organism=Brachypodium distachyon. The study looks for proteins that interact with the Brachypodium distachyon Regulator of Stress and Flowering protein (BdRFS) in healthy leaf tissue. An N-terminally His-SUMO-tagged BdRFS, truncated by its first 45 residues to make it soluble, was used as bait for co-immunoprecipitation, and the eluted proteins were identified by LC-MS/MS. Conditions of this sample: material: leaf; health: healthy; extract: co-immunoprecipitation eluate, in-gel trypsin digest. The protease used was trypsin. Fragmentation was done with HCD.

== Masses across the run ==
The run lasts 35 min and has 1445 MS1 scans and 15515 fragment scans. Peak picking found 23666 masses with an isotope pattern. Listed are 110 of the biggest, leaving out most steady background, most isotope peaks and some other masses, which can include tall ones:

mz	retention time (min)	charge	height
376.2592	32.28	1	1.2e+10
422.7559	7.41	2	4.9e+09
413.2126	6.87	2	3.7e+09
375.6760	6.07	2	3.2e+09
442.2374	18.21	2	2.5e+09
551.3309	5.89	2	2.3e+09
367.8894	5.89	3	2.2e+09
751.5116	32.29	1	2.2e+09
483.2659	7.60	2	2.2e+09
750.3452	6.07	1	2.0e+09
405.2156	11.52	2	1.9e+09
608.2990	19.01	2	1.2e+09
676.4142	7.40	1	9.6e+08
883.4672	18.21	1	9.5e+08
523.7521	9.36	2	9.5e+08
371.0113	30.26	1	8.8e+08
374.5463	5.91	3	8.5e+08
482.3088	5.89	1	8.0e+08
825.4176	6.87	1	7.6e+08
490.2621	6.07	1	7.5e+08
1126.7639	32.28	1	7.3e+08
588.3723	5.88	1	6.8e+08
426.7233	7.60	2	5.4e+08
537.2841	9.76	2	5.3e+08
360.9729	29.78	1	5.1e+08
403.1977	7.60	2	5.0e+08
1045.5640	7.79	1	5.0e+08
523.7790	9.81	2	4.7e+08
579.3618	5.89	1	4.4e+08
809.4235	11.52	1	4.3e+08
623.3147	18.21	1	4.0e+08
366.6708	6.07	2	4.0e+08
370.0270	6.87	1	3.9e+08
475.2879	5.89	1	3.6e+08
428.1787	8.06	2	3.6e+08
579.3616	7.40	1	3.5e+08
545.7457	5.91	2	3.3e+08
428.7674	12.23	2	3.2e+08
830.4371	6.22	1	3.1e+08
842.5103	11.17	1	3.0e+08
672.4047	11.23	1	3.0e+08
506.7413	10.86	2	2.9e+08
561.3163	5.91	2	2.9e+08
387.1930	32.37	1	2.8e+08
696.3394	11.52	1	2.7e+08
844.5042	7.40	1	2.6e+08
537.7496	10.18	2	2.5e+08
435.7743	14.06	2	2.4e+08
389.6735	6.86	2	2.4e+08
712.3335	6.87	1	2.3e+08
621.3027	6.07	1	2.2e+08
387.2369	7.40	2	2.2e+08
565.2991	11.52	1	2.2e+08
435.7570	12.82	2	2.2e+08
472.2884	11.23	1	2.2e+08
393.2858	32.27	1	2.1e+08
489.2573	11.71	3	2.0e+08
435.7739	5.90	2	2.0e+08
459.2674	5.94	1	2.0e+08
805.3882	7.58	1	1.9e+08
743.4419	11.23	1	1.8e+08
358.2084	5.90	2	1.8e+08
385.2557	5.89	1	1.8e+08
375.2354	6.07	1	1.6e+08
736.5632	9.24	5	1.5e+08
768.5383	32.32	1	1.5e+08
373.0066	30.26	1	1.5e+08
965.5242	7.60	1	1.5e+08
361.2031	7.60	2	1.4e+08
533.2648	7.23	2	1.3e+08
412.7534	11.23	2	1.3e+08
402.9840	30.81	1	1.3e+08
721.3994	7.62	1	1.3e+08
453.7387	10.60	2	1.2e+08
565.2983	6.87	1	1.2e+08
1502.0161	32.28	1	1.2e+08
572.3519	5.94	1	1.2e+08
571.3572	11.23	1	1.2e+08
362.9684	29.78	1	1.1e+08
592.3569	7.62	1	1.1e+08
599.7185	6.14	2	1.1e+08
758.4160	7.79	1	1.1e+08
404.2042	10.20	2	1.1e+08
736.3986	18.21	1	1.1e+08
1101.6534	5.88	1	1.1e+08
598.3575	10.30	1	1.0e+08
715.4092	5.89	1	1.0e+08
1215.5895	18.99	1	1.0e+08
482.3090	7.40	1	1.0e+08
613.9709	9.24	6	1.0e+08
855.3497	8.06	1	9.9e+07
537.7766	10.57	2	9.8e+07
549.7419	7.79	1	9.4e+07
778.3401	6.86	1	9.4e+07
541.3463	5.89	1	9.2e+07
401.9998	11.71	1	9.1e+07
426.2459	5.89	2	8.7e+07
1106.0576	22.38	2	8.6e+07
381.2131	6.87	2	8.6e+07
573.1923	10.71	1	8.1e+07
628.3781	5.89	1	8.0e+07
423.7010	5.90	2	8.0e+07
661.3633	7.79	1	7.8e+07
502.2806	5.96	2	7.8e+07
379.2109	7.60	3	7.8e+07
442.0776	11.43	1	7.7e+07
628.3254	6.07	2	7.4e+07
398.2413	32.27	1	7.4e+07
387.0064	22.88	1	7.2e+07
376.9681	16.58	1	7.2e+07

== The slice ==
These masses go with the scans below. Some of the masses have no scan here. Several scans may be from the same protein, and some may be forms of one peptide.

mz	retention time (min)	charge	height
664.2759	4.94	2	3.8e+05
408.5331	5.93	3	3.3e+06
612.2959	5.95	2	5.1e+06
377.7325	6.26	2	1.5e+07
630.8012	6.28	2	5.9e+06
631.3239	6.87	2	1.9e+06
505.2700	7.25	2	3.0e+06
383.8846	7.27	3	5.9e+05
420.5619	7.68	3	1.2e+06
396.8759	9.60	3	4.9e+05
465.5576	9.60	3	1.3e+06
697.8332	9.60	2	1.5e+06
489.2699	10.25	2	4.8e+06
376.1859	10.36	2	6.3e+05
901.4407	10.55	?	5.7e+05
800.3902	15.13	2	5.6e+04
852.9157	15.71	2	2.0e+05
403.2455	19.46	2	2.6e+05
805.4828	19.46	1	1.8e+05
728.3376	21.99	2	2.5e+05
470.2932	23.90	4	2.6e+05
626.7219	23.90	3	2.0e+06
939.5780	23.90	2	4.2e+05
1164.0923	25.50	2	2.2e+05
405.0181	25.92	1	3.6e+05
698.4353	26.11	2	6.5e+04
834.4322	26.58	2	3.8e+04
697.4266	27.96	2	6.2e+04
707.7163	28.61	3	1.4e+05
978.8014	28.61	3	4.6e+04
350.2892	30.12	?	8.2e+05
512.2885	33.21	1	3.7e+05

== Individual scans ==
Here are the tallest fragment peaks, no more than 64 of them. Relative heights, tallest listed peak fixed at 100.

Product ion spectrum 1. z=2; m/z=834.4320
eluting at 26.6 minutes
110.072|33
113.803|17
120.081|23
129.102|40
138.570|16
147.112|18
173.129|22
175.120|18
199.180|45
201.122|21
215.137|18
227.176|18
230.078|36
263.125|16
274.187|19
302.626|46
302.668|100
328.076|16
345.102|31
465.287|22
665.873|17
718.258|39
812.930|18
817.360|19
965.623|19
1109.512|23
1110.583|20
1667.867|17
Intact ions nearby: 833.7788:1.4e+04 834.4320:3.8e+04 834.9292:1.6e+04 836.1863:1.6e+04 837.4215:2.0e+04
Explained peaks: no ion series assigned
Best hit: unknown

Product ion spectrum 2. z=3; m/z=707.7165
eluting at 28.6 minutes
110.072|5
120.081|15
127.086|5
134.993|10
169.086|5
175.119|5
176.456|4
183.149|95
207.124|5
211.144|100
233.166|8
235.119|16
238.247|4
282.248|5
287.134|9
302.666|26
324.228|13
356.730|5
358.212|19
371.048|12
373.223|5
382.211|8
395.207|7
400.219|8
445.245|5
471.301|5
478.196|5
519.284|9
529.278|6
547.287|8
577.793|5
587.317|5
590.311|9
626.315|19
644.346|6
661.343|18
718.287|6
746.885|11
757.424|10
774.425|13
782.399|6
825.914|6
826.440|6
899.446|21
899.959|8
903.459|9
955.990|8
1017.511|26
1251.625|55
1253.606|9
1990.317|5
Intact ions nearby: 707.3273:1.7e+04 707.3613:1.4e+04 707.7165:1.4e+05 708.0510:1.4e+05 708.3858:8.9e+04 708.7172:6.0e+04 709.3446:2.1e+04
Explained peaks:
mz,ion
175.119,y1 +R
590.311,y5
661.343,y6 +A
774.425,y7 +I
903.459,y8 +E
1017.511,y9 +N
577.793,y10++ +H
1251.625,y11 +P
626.315,y11++
746.885,y14++ +AGL
782.399,y15++ +A
825.914,y16++ +S
899.446,y17++ +F
955.990,y18++ +L
211.144,b2 +IP
324.228,b3 +L
471.301,b4 +F
757.424,b8
183.149,a2
207.124,int(PH-CO)
235.119,int(PH)
287.134,int(SAAG)
358.212,int(PLF)
445.245,int(PLFS)
587.317,int(PLFSAA)
110.072,imm. H
120.081,imm. F
Best hit: IPLFSAAGLPHNEIAAQICR
Probability: 99%
Alternative assignments: none found
Source protein: Vacuolar proton pump subunit B (LOC100835507, I1GXV6)

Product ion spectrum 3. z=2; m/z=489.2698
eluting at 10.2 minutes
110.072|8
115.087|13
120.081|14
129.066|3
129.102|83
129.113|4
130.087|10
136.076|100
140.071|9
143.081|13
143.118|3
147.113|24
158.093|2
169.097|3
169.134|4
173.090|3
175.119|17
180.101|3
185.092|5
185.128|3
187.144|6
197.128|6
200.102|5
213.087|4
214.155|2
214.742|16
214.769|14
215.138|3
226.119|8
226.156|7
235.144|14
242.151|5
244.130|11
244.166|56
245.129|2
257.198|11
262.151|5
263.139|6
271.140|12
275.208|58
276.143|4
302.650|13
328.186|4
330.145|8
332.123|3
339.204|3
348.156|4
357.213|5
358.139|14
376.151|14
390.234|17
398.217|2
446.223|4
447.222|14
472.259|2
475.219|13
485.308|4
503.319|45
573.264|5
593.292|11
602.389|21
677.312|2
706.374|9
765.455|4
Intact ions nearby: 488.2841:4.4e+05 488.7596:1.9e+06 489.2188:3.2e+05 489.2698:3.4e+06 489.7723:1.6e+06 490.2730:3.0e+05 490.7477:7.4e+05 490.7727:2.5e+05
Explained peaks:
mz,ion
147.113,y1 +K
275.208,y2 +K
390.234,y3 +D
503.319,y4 +L
602.389,y5 +V
765.455,y6 +Y
213.087,b2 +[-17.0265]-QT
376.151,b3 +Y
475.219,b4 +V
129.102,y1-H2O
130.087,y1-NH3
257.198,y2-H2O
485.308,y4-H2O
358.139,b3-H2O
185.092,a2
348.156,a3
447.222,a4
235.144,int(YV-CO)
244.130,int(DK)
263.139,int(YV)
328.186,int(VLD)
357.213,int(LDK)
136.076,imm. Y
Best hit: [-17.0265]-QTYVLDKK
Probability: 99%
Alternative assignments: none found
Source protein: thioredoxin-dependent peroxiredoxin (LOC100838766, A0A0Q3H912)

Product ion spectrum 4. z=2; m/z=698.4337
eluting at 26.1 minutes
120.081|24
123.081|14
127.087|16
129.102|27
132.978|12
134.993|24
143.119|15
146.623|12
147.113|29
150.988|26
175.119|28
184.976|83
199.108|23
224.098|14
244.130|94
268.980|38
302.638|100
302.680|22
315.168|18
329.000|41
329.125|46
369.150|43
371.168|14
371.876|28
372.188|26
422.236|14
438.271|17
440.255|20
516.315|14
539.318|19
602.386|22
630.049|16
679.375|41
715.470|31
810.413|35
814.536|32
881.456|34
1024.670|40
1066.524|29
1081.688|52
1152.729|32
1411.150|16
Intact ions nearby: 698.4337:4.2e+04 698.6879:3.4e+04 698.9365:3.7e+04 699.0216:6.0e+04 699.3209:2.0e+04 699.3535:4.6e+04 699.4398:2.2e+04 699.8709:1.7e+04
Explained peaks:
mz,ion
147.113,y1 +K
602.386,y5
715.470,y6 +I
814.536,y7 +V
1024.670,y9 +PL
1081.688,y10 +G
1152.729,y11 +A
244.130,b3 +SGV
315.168,b4 +A
372.188,b5 +G
129.102,y1-H2O
Best hit: SGVAGPLVILDKVK
Probability: 99%
Alternative assignments: none found
Source protein: Vacuolar proton pump subunit B (LOC100835507, I1GXV6)

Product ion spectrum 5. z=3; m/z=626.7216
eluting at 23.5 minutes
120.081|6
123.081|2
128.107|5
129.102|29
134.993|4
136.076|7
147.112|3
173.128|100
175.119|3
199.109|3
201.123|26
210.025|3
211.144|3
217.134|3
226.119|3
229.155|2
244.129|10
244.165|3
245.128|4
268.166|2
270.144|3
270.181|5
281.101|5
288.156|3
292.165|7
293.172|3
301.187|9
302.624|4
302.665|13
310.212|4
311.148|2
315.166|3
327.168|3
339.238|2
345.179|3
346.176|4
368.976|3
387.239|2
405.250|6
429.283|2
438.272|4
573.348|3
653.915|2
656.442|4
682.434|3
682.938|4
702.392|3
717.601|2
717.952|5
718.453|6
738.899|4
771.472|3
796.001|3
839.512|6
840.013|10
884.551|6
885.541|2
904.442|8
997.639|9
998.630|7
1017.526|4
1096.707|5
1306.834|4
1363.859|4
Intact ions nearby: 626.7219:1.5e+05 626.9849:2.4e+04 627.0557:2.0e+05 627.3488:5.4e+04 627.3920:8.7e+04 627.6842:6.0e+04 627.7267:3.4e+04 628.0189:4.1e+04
Explained peaks:
mz,ion
147.112,y1 +K
244.165,y2 +P
301.187,y3 +G
429.283,y4 +K
656.442,y6 +KV
771.472,y7 +D
884.551,y8 +L
997.639,y9 +I
1096.707,y10 +V
1306.834,y12 +PL
653.915,y12++
1363.859,y13 +G
682.434,y13++
717.952,y14++ +A
796.001,y16++ +GV
839.512,y17++ +S
201.123,b2 +TV
288.156,b3 +S
345.179,b4 +G
129.102,y1-H2O
270.144,b3-H2O
327.168,b4-H2O
173.128,a2
211.144,int(PL)
226.119,int(AGP)
244.129,int(DK)
268.166,int(GPL)
310.212,int(PLV)
315.166,int(SGVA)
682.938,y13++ 13C
718.453,y14++ 13C
840.013,y17++ 13C
Best hit: TVSGVAGPLVILDKVKGPK
Probability: 99%
Alternative assignments: none found
Source protein: Vacuolar proton pump subunit B (LOC100835507, I1GXV6)

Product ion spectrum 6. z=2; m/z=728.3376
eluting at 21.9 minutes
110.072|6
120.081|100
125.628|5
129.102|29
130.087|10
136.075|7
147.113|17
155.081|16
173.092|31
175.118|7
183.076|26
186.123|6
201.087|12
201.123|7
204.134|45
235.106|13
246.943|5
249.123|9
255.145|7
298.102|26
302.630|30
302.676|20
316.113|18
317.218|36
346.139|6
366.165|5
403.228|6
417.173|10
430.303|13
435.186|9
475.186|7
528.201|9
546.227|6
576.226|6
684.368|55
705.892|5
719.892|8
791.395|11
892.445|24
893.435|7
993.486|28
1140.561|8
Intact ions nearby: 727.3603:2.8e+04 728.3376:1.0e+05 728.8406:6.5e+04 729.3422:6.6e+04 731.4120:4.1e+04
Explained peaks:
mz,ion
147.113,y1 +K
204.134,y2 +G
317.218,y3 +L
430.303,y4 +I
791.395,y7 +DDM
892.445,y8 +T
993.486,y9 +T
1140.561,y10 +F
201.087,b2 +EA
316.113,b3 +D
129.102,y1-H2O
130.087,y1-NH3
186.123,y2-H2O
183.076,b2-H2O
298.102,b3-H2O
173.092,a2
249.123,int(FT)
435.186,int(ADFT)
475.186,int(DDMI)
120.081,imm. F
Best hit: EADFTTDDMILGK
Probability: 99%
Alternative assignments: none found
Source protein: NAD-dependent epimerase/dehydratase domain-containing protein (LOC100821428, I1IIN2)

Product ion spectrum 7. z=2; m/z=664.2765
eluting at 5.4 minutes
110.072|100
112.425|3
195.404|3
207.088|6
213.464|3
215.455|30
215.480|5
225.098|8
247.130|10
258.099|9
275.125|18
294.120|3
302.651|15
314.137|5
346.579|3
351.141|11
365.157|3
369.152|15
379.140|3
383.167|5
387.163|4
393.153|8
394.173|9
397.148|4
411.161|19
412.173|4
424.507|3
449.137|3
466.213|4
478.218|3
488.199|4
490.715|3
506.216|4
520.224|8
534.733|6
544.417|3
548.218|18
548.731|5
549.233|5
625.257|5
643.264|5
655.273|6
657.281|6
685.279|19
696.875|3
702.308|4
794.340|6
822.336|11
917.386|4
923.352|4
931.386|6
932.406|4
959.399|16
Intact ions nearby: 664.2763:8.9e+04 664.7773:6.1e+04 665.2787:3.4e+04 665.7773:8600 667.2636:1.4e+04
Explained peaks: no ion series assigned
Best hit: unknown

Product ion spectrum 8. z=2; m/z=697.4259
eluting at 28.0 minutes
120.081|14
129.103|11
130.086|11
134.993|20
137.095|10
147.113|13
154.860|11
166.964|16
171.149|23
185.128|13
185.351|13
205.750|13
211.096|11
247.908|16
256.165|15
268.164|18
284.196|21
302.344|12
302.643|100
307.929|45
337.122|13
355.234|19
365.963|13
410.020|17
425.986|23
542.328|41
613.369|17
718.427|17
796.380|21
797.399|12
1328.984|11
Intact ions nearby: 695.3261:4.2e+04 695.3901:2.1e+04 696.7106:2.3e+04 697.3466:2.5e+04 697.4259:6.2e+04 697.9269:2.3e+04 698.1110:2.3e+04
Explained peaks: no ion series assigned
Best hit: unknown

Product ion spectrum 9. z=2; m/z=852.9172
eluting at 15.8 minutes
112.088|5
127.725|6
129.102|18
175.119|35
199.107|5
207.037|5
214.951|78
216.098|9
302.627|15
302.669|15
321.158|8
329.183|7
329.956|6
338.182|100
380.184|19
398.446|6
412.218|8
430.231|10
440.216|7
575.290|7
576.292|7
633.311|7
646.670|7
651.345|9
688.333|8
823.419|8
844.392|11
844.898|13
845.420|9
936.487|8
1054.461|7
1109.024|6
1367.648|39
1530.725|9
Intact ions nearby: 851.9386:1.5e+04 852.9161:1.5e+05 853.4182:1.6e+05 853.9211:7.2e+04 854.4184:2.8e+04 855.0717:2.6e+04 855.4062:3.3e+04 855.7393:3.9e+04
Explained peaks:
mz,ion
175.119,y1 +R
338.182,y2 +Y
651.345,y5 +IAE
936.487,y7 +RE
633.311,y10++ +EAE
440.216,b4
1367.648,b12
1530.725,b13 +Y
321.158,y2-NH3
412.218,a4
844.392,precursor-NH3++
329.183,int(AKE)
112.088,imm. R-NH3
844.898,precursor-NH3++ 13C
Best hit: Q[-17.0265]AKEEAEREIAEYR
Probability: 35%
Alternative assignments: none of these - 65%
Source protein: V-type proton ATPase subunit G (LOC100844839, I1J1E9), if the peptide is right

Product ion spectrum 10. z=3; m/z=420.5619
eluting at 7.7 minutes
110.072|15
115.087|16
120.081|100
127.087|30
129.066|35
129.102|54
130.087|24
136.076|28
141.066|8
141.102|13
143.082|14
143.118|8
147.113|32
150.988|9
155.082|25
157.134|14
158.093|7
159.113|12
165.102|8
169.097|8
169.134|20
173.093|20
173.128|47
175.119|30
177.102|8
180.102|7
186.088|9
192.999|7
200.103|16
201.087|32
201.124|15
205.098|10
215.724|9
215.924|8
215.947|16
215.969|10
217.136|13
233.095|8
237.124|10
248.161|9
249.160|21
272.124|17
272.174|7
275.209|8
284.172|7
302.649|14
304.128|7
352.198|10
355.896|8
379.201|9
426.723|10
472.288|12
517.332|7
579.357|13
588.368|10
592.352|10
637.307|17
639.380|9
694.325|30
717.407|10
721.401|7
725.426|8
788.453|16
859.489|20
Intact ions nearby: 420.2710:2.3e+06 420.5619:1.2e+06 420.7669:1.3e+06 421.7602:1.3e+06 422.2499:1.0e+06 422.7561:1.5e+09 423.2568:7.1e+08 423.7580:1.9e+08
Explained peaks: no ion series assigned
Best hit: unknown

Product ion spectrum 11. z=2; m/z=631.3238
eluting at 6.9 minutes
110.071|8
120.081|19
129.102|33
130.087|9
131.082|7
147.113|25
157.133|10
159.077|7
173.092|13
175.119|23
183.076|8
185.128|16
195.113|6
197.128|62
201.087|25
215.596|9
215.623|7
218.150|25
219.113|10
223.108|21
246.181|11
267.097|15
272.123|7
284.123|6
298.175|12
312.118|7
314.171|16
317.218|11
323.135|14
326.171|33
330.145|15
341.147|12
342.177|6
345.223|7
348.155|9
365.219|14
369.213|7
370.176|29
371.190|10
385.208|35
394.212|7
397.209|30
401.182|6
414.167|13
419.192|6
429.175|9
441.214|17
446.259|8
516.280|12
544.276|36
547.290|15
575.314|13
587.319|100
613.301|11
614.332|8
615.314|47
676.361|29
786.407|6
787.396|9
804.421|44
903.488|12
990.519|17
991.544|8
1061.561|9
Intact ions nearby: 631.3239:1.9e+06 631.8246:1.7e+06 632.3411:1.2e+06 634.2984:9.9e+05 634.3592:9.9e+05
Explained peaks:
mz,ion
175.119,y1 +R
345.223,y3 +VA
575.314,y5 +TE
676.361,y6 +T
804.421,y7 +Q
903.488,y8 +V
990.519,y9 +S
1061.561,y10 +A
201.087,b2 +EA
272.123,b3 +A
786.407,y7-H2O
787.396,y7-NH3
183.076,b2-H2O
341.147,b4-H2O
173.092,a2
Best hit: EAASVQTTEVAR
Probability: 99%
Alternative assignments: none found
Source protein: Uncharacterized protein (LOC100832645, I1HQQ6)

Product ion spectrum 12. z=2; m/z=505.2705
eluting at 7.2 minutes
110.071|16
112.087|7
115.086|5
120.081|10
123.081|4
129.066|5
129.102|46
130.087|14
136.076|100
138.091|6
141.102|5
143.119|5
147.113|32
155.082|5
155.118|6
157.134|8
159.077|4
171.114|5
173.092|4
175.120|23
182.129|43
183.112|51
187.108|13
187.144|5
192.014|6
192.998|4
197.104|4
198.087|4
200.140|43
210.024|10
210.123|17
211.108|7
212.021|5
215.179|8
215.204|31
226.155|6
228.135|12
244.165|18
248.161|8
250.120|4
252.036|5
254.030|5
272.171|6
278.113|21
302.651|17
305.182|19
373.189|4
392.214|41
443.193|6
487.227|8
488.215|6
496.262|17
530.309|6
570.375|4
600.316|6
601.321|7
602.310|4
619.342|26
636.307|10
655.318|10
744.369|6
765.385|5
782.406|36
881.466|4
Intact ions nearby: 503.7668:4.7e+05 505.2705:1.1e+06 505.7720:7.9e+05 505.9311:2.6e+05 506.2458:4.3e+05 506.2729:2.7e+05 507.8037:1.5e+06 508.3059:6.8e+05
Explained peaks:
mz,ion
147.113,y1 +K
248.161,y2 +T
305.182,y3 +G
392.214,y4 +S
619.342,y6 +NI
782.406,y7 +Y
881.466,y8 +V
228.135,b2 +QV
129.102,y1-H2O
130.087,y1-NH3
602.310,y6-NH3
765.385,y7-NH3
210.123,b2-H2O
211.108,b2-NH3
373.189,b3-H2O
487.227,b4-H2O
488.215,b4-NH3
600.316,b5-H2O
744.369,b7-H2O
200.140,a2
496.262,precursor-H2O++
159.077,int(GT)
250.120,int(YN-CO)
278.113,int(YN)
136.076,imm. Y
Best hit: QVYNISGTK
Probability: 99%
Alternative assignments: none found
Source protein: NAD-dependent epimerase/dehydratase domain-containing protein (LOC100821428, I1IIN2)

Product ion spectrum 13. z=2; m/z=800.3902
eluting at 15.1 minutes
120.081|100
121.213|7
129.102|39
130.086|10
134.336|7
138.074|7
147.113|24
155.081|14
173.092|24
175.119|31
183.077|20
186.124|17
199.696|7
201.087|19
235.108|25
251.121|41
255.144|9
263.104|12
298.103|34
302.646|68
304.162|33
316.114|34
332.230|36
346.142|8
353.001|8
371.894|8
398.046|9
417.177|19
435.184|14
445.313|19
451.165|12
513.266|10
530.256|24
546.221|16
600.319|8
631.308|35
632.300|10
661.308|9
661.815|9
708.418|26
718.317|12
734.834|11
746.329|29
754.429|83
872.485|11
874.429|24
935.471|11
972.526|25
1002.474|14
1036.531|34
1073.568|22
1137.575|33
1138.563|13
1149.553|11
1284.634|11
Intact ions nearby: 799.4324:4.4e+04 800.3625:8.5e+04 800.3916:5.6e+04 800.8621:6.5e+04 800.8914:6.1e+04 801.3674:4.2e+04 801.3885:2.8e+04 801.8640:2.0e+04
Relative to scan 6, this peptide measures about 144.11 Da heavier. Recurring here: that scan's b2, b3 and y1. Shifted by that mass: scan 6's y8 to 1036.531 (y9 here), y9 to 1137.575 (y10 here).
Explained peaks:
mz,ion
147.113,y1 +K
332.230,y3 +GK
445.313,y4 +L
935.471,y8
1036.531,y9 +T
1137.575,y10 +T
1284.634,y11 +F
201.087,b2 +EA
316.114,b3 +D
129.102,y1-H2O
130.086,y1-NH3
183.077,b2-H2O
298.103,b3-H2O
546.221,b5-H2O
718.317,b13-H2O++
173.092,a2
435.184,int(ADFT)
120.081,imm. F
Best hit: EADFTTDDM[+15.9949]ILGKK
Probability: 90%
Alternative assignments: none found
Source protein: NAD-dependent epimerase/dehydratase domain-containing protein (LOC100821428, I1IIN2)

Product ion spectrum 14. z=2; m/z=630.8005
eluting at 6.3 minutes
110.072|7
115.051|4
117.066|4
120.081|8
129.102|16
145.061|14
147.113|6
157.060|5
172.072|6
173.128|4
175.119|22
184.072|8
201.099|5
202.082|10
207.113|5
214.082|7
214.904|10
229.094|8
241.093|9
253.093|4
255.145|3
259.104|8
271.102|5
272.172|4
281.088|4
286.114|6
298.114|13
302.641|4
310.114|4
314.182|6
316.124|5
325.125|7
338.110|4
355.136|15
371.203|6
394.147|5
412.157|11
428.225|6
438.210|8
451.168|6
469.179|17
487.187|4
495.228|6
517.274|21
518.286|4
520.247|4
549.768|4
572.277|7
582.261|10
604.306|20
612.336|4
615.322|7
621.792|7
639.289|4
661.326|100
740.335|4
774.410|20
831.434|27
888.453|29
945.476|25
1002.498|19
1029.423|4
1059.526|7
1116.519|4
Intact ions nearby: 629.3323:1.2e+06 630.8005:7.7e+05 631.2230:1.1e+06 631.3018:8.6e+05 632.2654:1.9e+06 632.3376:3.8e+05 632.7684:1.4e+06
Explained peaks:
mz,ion
147.113,y1 +K
774.410,y7
888.453,y8 +N
172.072,b2 +NG
229.094,b3 +G
286.114,b4 +G
487.187,b6 +SN
129.102,y1-H2O
314.182,y6-H2O++
355.136,b5-H2O
469.179,b6-H2O
201.099,a3
621.792,precursor-H2O++
Best hit: NGGGSNELRGGDK
Probability: 98%
Alternative assignments: none found
Source protein: Uncharacterized protein (BRADI_3g38296v3, A0A2K2D1X4)

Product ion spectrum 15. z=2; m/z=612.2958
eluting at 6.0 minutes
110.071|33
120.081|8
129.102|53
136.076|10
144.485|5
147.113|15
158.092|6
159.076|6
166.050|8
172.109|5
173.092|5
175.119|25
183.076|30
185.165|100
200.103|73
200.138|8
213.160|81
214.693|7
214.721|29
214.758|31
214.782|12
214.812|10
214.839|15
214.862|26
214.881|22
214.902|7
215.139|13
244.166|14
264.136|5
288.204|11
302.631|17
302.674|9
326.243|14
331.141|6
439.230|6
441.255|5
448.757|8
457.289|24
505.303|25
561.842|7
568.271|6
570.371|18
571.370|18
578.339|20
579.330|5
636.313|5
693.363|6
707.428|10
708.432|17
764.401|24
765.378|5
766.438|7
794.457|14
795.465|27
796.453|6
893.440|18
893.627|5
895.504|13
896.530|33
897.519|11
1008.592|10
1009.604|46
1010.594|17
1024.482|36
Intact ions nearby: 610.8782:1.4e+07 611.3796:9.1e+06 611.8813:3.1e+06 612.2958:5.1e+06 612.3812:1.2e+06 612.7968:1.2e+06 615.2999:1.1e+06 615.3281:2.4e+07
Explained peaks:
mz,ion
147.113,y1 +K
578.339,y4 +FQR
693.363,y5 +D
764.401,y6 +A
893.440,y7 +E
1024.482,y8 +M
200.103,b2 +AQ
331.141,b3 +M
129.102,y1-H2O
183.076,b2-NH3
172.109,a2
120.081,imm. F
Best hit: AQMEADFQRK
Probability: 95%
Alternative assignments: none found
Source protein: V-type proton ATPase subunit G (LOC100844839, I1J1E9)

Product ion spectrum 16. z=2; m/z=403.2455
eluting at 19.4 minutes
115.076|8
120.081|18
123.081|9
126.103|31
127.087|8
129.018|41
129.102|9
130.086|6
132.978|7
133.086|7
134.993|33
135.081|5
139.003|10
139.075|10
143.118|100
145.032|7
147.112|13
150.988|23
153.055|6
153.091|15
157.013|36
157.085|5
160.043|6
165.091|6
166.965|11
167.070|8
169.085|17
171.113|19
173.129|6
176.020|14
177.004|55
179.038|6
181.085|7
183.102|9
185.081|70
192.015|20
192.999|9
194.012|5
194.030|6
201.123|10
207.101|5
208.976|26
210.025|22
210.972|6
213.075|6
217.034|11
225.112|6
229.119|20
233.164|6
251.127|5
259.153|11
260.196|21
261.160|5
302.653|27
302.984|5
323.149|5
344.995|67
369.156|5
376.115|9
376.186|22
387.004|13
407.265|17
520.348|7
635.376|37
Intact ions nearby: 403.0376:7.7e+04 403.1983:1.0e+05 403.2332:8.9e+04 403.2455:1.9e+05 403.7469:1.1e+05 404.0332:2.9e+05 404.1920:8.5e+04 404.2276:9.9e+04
Explained peaks:
mz,ion
147.112,y1 +K
260.196,y2 +L
407.265,y3 +F
520.348,y4 +I
635.376,y5 +D
171.113,b2 +AV
129.102,y1-H2O
130.086,y1-NH3
143.118,a2
376.186,int(DIF)
120.081,imm. F
Best hit: AVDIFLK
Probability: 95%
Alternative assignments: none found
Source protein: NPH3 domain-containing protein (LOC100838120, I1H5I3)

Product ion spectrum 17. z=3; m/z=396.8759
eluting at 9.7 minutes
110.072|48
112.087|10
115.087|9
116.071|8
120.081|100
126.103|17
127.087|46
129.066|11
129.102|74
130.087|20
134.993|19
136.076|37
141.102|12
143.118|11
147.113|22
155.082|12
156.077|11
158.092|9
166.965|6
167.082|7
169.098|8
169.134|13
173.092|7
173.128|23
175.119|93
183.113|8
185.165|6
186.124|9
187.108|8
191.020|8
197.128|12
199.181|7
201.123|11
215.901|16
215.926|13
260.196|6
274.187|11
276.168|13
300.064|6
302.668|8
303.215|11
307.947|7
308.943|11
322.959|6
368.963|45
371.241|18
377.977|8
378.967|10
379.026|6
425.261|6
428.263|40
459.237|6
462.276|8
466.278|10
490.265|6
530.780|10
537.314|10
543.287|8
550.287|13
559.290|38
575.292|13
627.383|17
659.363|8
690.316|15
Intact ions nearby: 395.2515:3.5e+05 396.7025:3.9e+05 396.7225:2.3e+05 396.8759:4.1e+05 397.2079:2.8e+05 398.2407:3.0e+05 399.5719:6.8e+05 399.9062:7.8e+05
Explained peaks:
mz,ion
175.119,y1 +R
274.187,y2 +V
371.241,y3 +P
186.124,y3++
428.263,y4 +G
543.287,y5 +D
530.780,y9++
559.290,y10++ +G
129.066,b2 +AG
158.092,y1-NH3
550.287,y10-H2O++
112.087,imm. R-NH3
120.081,imm. F
Best hit: AGVRFDDGPVR
Probability: 99%
Alternative assignments: none found
Source protein: Fibronectin type III-like domain-containing protein (LOC100826449, I1IF60)

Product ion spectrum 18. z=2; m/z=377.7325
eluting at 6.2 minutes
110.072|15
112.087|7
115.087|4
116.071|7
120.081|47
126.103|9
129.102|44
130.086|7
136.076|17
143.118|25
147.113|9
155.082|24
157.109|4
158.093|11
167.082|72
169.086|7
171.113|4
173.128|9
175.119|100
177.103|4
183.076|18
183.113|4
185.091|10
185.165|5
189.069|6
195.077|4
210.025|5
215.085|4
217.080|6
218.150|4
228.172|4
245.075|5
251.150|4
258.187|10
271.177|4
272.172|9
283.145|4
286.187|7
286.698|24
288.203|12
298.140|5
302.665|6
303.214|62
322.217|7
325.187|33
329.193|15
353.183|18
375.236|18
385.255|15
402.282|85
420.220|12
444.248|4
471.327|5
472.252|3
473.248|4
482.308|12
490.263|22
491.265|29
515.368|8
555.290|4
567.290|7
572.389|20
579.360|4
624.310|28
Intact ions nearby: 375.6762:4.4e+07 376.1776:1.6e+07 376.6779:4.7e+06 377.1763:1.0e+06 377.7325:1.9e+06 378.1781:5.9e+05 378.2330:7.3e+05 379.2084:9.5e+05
Explained peaks:
mz,ion
175.119,y1 +R
303.214,y2 +K
402.282,y3 +V
515.368,y4 +L
258.187,y4++
572.389,y5 +G
286.698,y5++
322.217,y6++ +A
183.076,b2 +[-17.0265]-QA
353.183,b4 +GL
157.109,y1-H2O
158.093,y1-NH3
286.187,y2-NH3
385.255,y3-NH3
155.082,a2
325.187,a4
143.118,int(GL-CO)
171.113,int(GL)
228.172,int(VK)
112.087,imm. R-NH3
Best hit: [-17.0265]-QAGLVKR
Probability: 99%
Alternative assignments: none found
Source protein: Vacuolar proton pump subunit B (LOC100835507, I1GXV6)

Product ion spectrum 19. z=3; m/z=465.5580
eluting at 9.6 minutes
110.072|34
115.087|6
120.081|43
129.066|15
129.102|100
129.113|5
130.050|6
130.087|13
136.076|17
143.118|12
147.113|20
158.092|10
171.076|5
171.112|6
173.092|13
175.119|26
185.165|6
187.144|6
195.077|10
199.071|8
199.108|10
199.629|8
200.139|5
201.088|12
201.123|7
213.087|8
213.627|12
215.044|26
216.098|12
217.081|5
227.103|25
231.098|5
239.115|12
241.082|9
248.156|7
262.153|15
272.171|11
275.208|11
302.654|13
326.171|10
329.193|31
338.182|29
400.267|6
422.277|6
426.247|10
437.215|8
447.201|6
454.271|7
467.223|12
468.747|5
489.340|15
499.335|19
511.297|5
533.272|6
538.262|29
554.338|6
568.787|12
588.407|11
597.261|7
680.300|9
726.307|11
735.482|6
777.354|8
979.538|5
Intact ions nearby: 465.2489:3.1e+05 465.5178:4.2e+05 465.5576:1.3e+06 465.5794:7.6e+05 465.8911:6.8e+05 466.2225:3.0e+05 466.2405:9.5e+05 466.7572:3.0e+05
Explained peaks:
mz,ion
175.119,y1 +R
338.182,y2 +Y
467.223,y3 +E
538.262,y4 +A
468.747,y7++ +REI
533.272,y8++ +E
568.787,y9++ +A
158.092,y1-NH3
241.082,b2-H2O
597.261,b5-H2O
726.307,b6-H2O
231.098,a2
129.113,imm. R
136.076,imm. Y
Best hit: EEAEREIAEYR
Probability: 99%
Alternative assignments: none found
Source protein: V-type proton ATPase subunit G (LOC100844839, I1J1E9)

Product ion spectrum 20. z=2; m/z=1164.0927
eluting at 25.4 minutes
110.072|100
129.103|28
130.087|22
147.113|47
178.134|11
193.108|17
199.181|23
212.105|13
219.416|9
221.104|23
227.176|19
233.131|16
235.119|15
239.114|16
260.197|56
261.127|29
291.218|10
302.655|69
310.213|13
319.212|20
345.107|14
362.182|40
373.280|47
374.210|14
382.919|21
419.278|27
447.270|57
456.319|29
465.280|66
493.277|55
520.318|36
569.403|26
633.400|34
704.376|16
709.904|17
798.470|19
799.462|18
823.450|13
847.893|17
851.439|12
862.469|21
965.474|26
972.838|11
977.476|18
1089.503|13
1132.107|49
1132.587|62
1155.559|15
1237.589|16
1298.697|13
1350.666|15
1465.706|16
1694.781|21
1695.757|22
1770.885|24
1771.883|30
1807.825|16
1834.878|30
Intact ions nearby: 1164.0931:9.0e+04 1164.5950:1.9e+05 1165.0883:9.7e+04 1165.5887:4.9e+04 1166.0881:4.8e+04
Explained peaks:
mz,ion
147.113,y1 +K
260.197,y2 +I
373.280,y3 +L
520.318,y4 +M[+15.9949]
633.400,y5 +I
862.469,y7 +ND
1834.878,y16
227.176,b2 +II
493.277,b4 +T[+27.9949]H
704.376,b6 +PN
851.439,b7 +F
965.474,b8 +N
1237.589,b11 +GNT
1350.666,b12 +L
1465.706,b13 +D
1694.781,b15 +ND
847.893,b15++
129.103,y1-H2O
130.087,y1-NH3
456.319,y4-CH4SO
569.403,y5-CH4SO
798.470,y7-CH4SO
1298.697,y12-CH4SO
977.476,y17-H2O++
199.181,a2
465.280,a4
823.450,a7
1155.559,precursor-NH3++
212.105,int(PN)
233.131,int(IM[+15.9949]-CO)
235.119,int(HP)
261.127,int(IM[+15.9949])
345.107,int(DND)
374.210,int(IM[+15.9949]L)
110.072,imm. H
Best hit: IIT[+27.9949]HPNFNGNTLDNDIM[+15.9949]LIK
Probability: 35%
Alternative assignments: IITHPNFNGNT[+27.9949]LDNDIM[+15.9949]LIK - 20%; none of these - 45%
The fragments leave the site open.
Source protein: Trypsin (P00761, Sus scrofa), a common contaminant, if the peptide is right

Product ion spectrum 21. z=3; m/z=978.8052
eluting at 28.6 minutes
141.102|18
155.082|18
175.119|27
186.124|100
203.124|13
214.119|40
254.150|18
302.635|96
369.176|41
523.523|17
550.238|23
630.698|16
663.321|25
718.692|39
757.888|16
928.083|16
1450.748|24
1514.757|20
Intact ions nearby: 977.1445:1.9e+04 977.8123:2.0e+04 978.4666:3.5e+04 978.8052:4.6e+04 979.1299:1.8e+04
Explained peaks: no ion series assigned
Best hit: unknown

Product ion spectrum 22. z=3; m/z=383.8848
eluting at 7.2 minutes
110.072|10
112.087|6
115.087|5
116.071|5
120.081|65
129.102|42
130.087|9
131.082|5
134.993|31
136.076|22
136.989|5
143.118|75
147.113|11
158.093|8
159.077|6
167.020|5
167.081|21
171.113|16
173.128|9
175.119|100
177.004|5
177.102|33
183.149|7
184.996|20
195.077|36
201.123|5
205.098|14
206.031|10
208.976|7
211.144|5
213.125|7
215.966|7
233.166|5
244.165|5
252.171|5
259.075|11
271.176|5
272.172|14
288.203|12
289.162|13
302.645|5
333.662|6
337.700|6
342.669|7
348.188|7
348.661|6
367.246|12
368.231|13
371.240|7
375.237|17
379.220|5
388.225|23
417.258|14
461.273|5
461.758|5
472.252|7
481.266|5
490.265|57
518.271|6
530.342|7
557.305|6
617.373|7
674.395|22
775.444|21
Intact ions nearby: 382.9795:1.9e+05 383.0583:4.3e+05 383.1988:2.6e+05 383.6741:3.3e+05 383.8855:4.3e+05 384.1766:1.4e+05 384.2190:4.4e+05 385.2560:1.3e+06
Explained peaks:
mz,ion
175.119,y1 +R
337.700,y6++
775.444,y7 +T
388.225,y7++
461.758,y8++ +F
490.265,y9++ +G
171.113,b2 +AV
674.395,b7
158.093,y1-NH3
379.220,y7-H2O++
481.266,y9-H2O++
557.305,b6-H2O
143.118,a2
173.128,int(TV-CO)
177.102,int(GF-CO)
201.123,int(TV)
205.098,int(GF)
348.188,int(FTV)
112.087,imm. R-NH3
120.081,imm. F
Best hit: AVGFTVVPGFR
Probability: 95%
Alternative assignments: none found
Source protein: Uncharacterized protein (LOC100844969, I1HD39)

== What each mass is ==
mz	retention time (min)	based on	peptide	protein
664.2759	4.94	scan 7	no label	-
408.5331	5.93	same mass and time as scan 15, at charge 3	AQMEADFQRK	V-type proton ATPase subunit G (I1J1E9)
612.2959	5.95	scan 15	AQMEADFQRK	V-type proton ATPase subunit G (I1J1E9)
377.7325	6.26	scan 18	[-17.0265]-QAGLVKR	Vacuolar proton pump subunit B (I1GXV6)
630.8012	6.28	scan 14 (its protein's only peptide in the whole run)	NGGGSNELRGGDK	Uncharacterized protein (A0A2K2D1X4) (rests on one peptide)
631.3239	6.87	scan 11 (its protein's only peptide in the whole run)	EAASVQTTEVAR	Uncharacterized protein (I1HQQ6) (rests on one peptide)
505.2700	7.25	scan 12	QVYNISGTK	NAD-dependent epimerase/dehydratase domain-containing protein (I1IIN2)
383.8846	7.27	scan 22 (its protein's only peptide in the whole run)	AVGFTVVPGFR	Uncharacterized protein (I1HD39) (rests on one peptide)
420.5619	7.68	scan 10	no label	-
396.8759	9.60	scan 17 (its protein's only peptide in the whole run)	AGVRFDDGPVR	Fibronectin type III-like domain-containing protein (I1IF60) (rests on one peptide)
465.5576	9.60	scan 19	EEAEREIAEYR	V-type proton ATPase subunit G (I1J1E9)
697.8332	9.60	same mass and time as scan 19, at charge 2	EEAEREIAEYR	V-type proton ATPase subunit G (I1J1E9)
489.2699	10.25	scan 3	[-17.0265]-QTYVLDKK	thioredoxin-dependent peroxiredoxin (A0A0Q3H912)
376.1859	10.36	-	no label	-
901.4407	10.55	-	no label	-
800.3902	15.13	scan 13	EADFTTDDM[+15.9949]ILGKK	NAD-dependent epimerase/dehydratase domain-containing protein (I1IIN2)
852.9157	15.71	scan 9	Q[-17.0265]AKEEAEREIAEYR (only a guess)	V-type proton ATPase subunit G (I1J1E9), if the peptide is right
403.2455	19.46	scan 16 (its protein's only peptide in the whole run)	AVDIFLK	NPH3 domain-containing protein (I1H5I3) (rests on one peptide)
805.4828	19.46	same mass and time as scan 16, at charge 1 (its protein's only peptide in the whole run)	AVDIFLK	NPH3 domain-containing protein (I1H5I3) (rests on one peptide)
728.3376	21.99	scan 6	EADFTTDDMILGK	NAD-dependent epimerase/dehydratase domain-containing protein (I1IIN2)
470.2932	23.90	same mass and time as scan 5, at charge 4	TVSGVAGPLVILDKVKGPK	Vacuolar proton pump subunit B (I1GXV6)
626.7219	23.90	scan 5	TVSGVAGPLVILDKVKGPK	Vacuolar proton pump subunit B (I1GXV6)
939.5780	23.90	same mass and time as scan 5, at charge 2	TVSGVAGPLVILDKVKGPK	Vacuolar proton pump subunit B (I1GXV6)
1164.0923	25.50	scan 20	IIT[+27.9949]HPNFNGNTLDNDIM[+15.9949]LIK (only a guess)	Trypsin (P00761) of Sus scrofa, a contaminant, if the peptide is right
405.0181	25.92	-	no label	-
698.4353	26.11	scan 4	SGVAGPLVILDKVK	Vacuolar proton pump subunit B (I1GXV6)
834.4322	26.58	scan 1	no label	-
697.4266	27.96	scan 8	no label	-
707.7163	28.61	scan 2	IPLFSAAGLPHNEIAAQICR	Vacuolar proton pump subunit B (I1GXV6)
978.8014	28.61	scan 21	no label	-
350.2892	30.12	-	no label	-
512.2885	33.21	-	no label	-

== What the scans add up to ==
- Scans 2, 4, 5 and 18: 4 peptides of Vacuolar proton pump subunit B (LOC100835507, I1GXV6). These scans cover residues 23-41 and 163-189 of its 488 residues.
- Scans 6, 12 and 13: 3 peptides of NAD-dependent epimerase/dehydratase domain-containing protein (LOC100821428, I1IIN2). These scans cover residues 269-277 and 361-374 of its 378 residues.
- Scans 15 and 19: 2 peptides of V-type proton ATPase subunit G (LOC100844839, I1J1E9). These scans cover residues 40-60 of its 110 residues. Scan 9 may belong here too.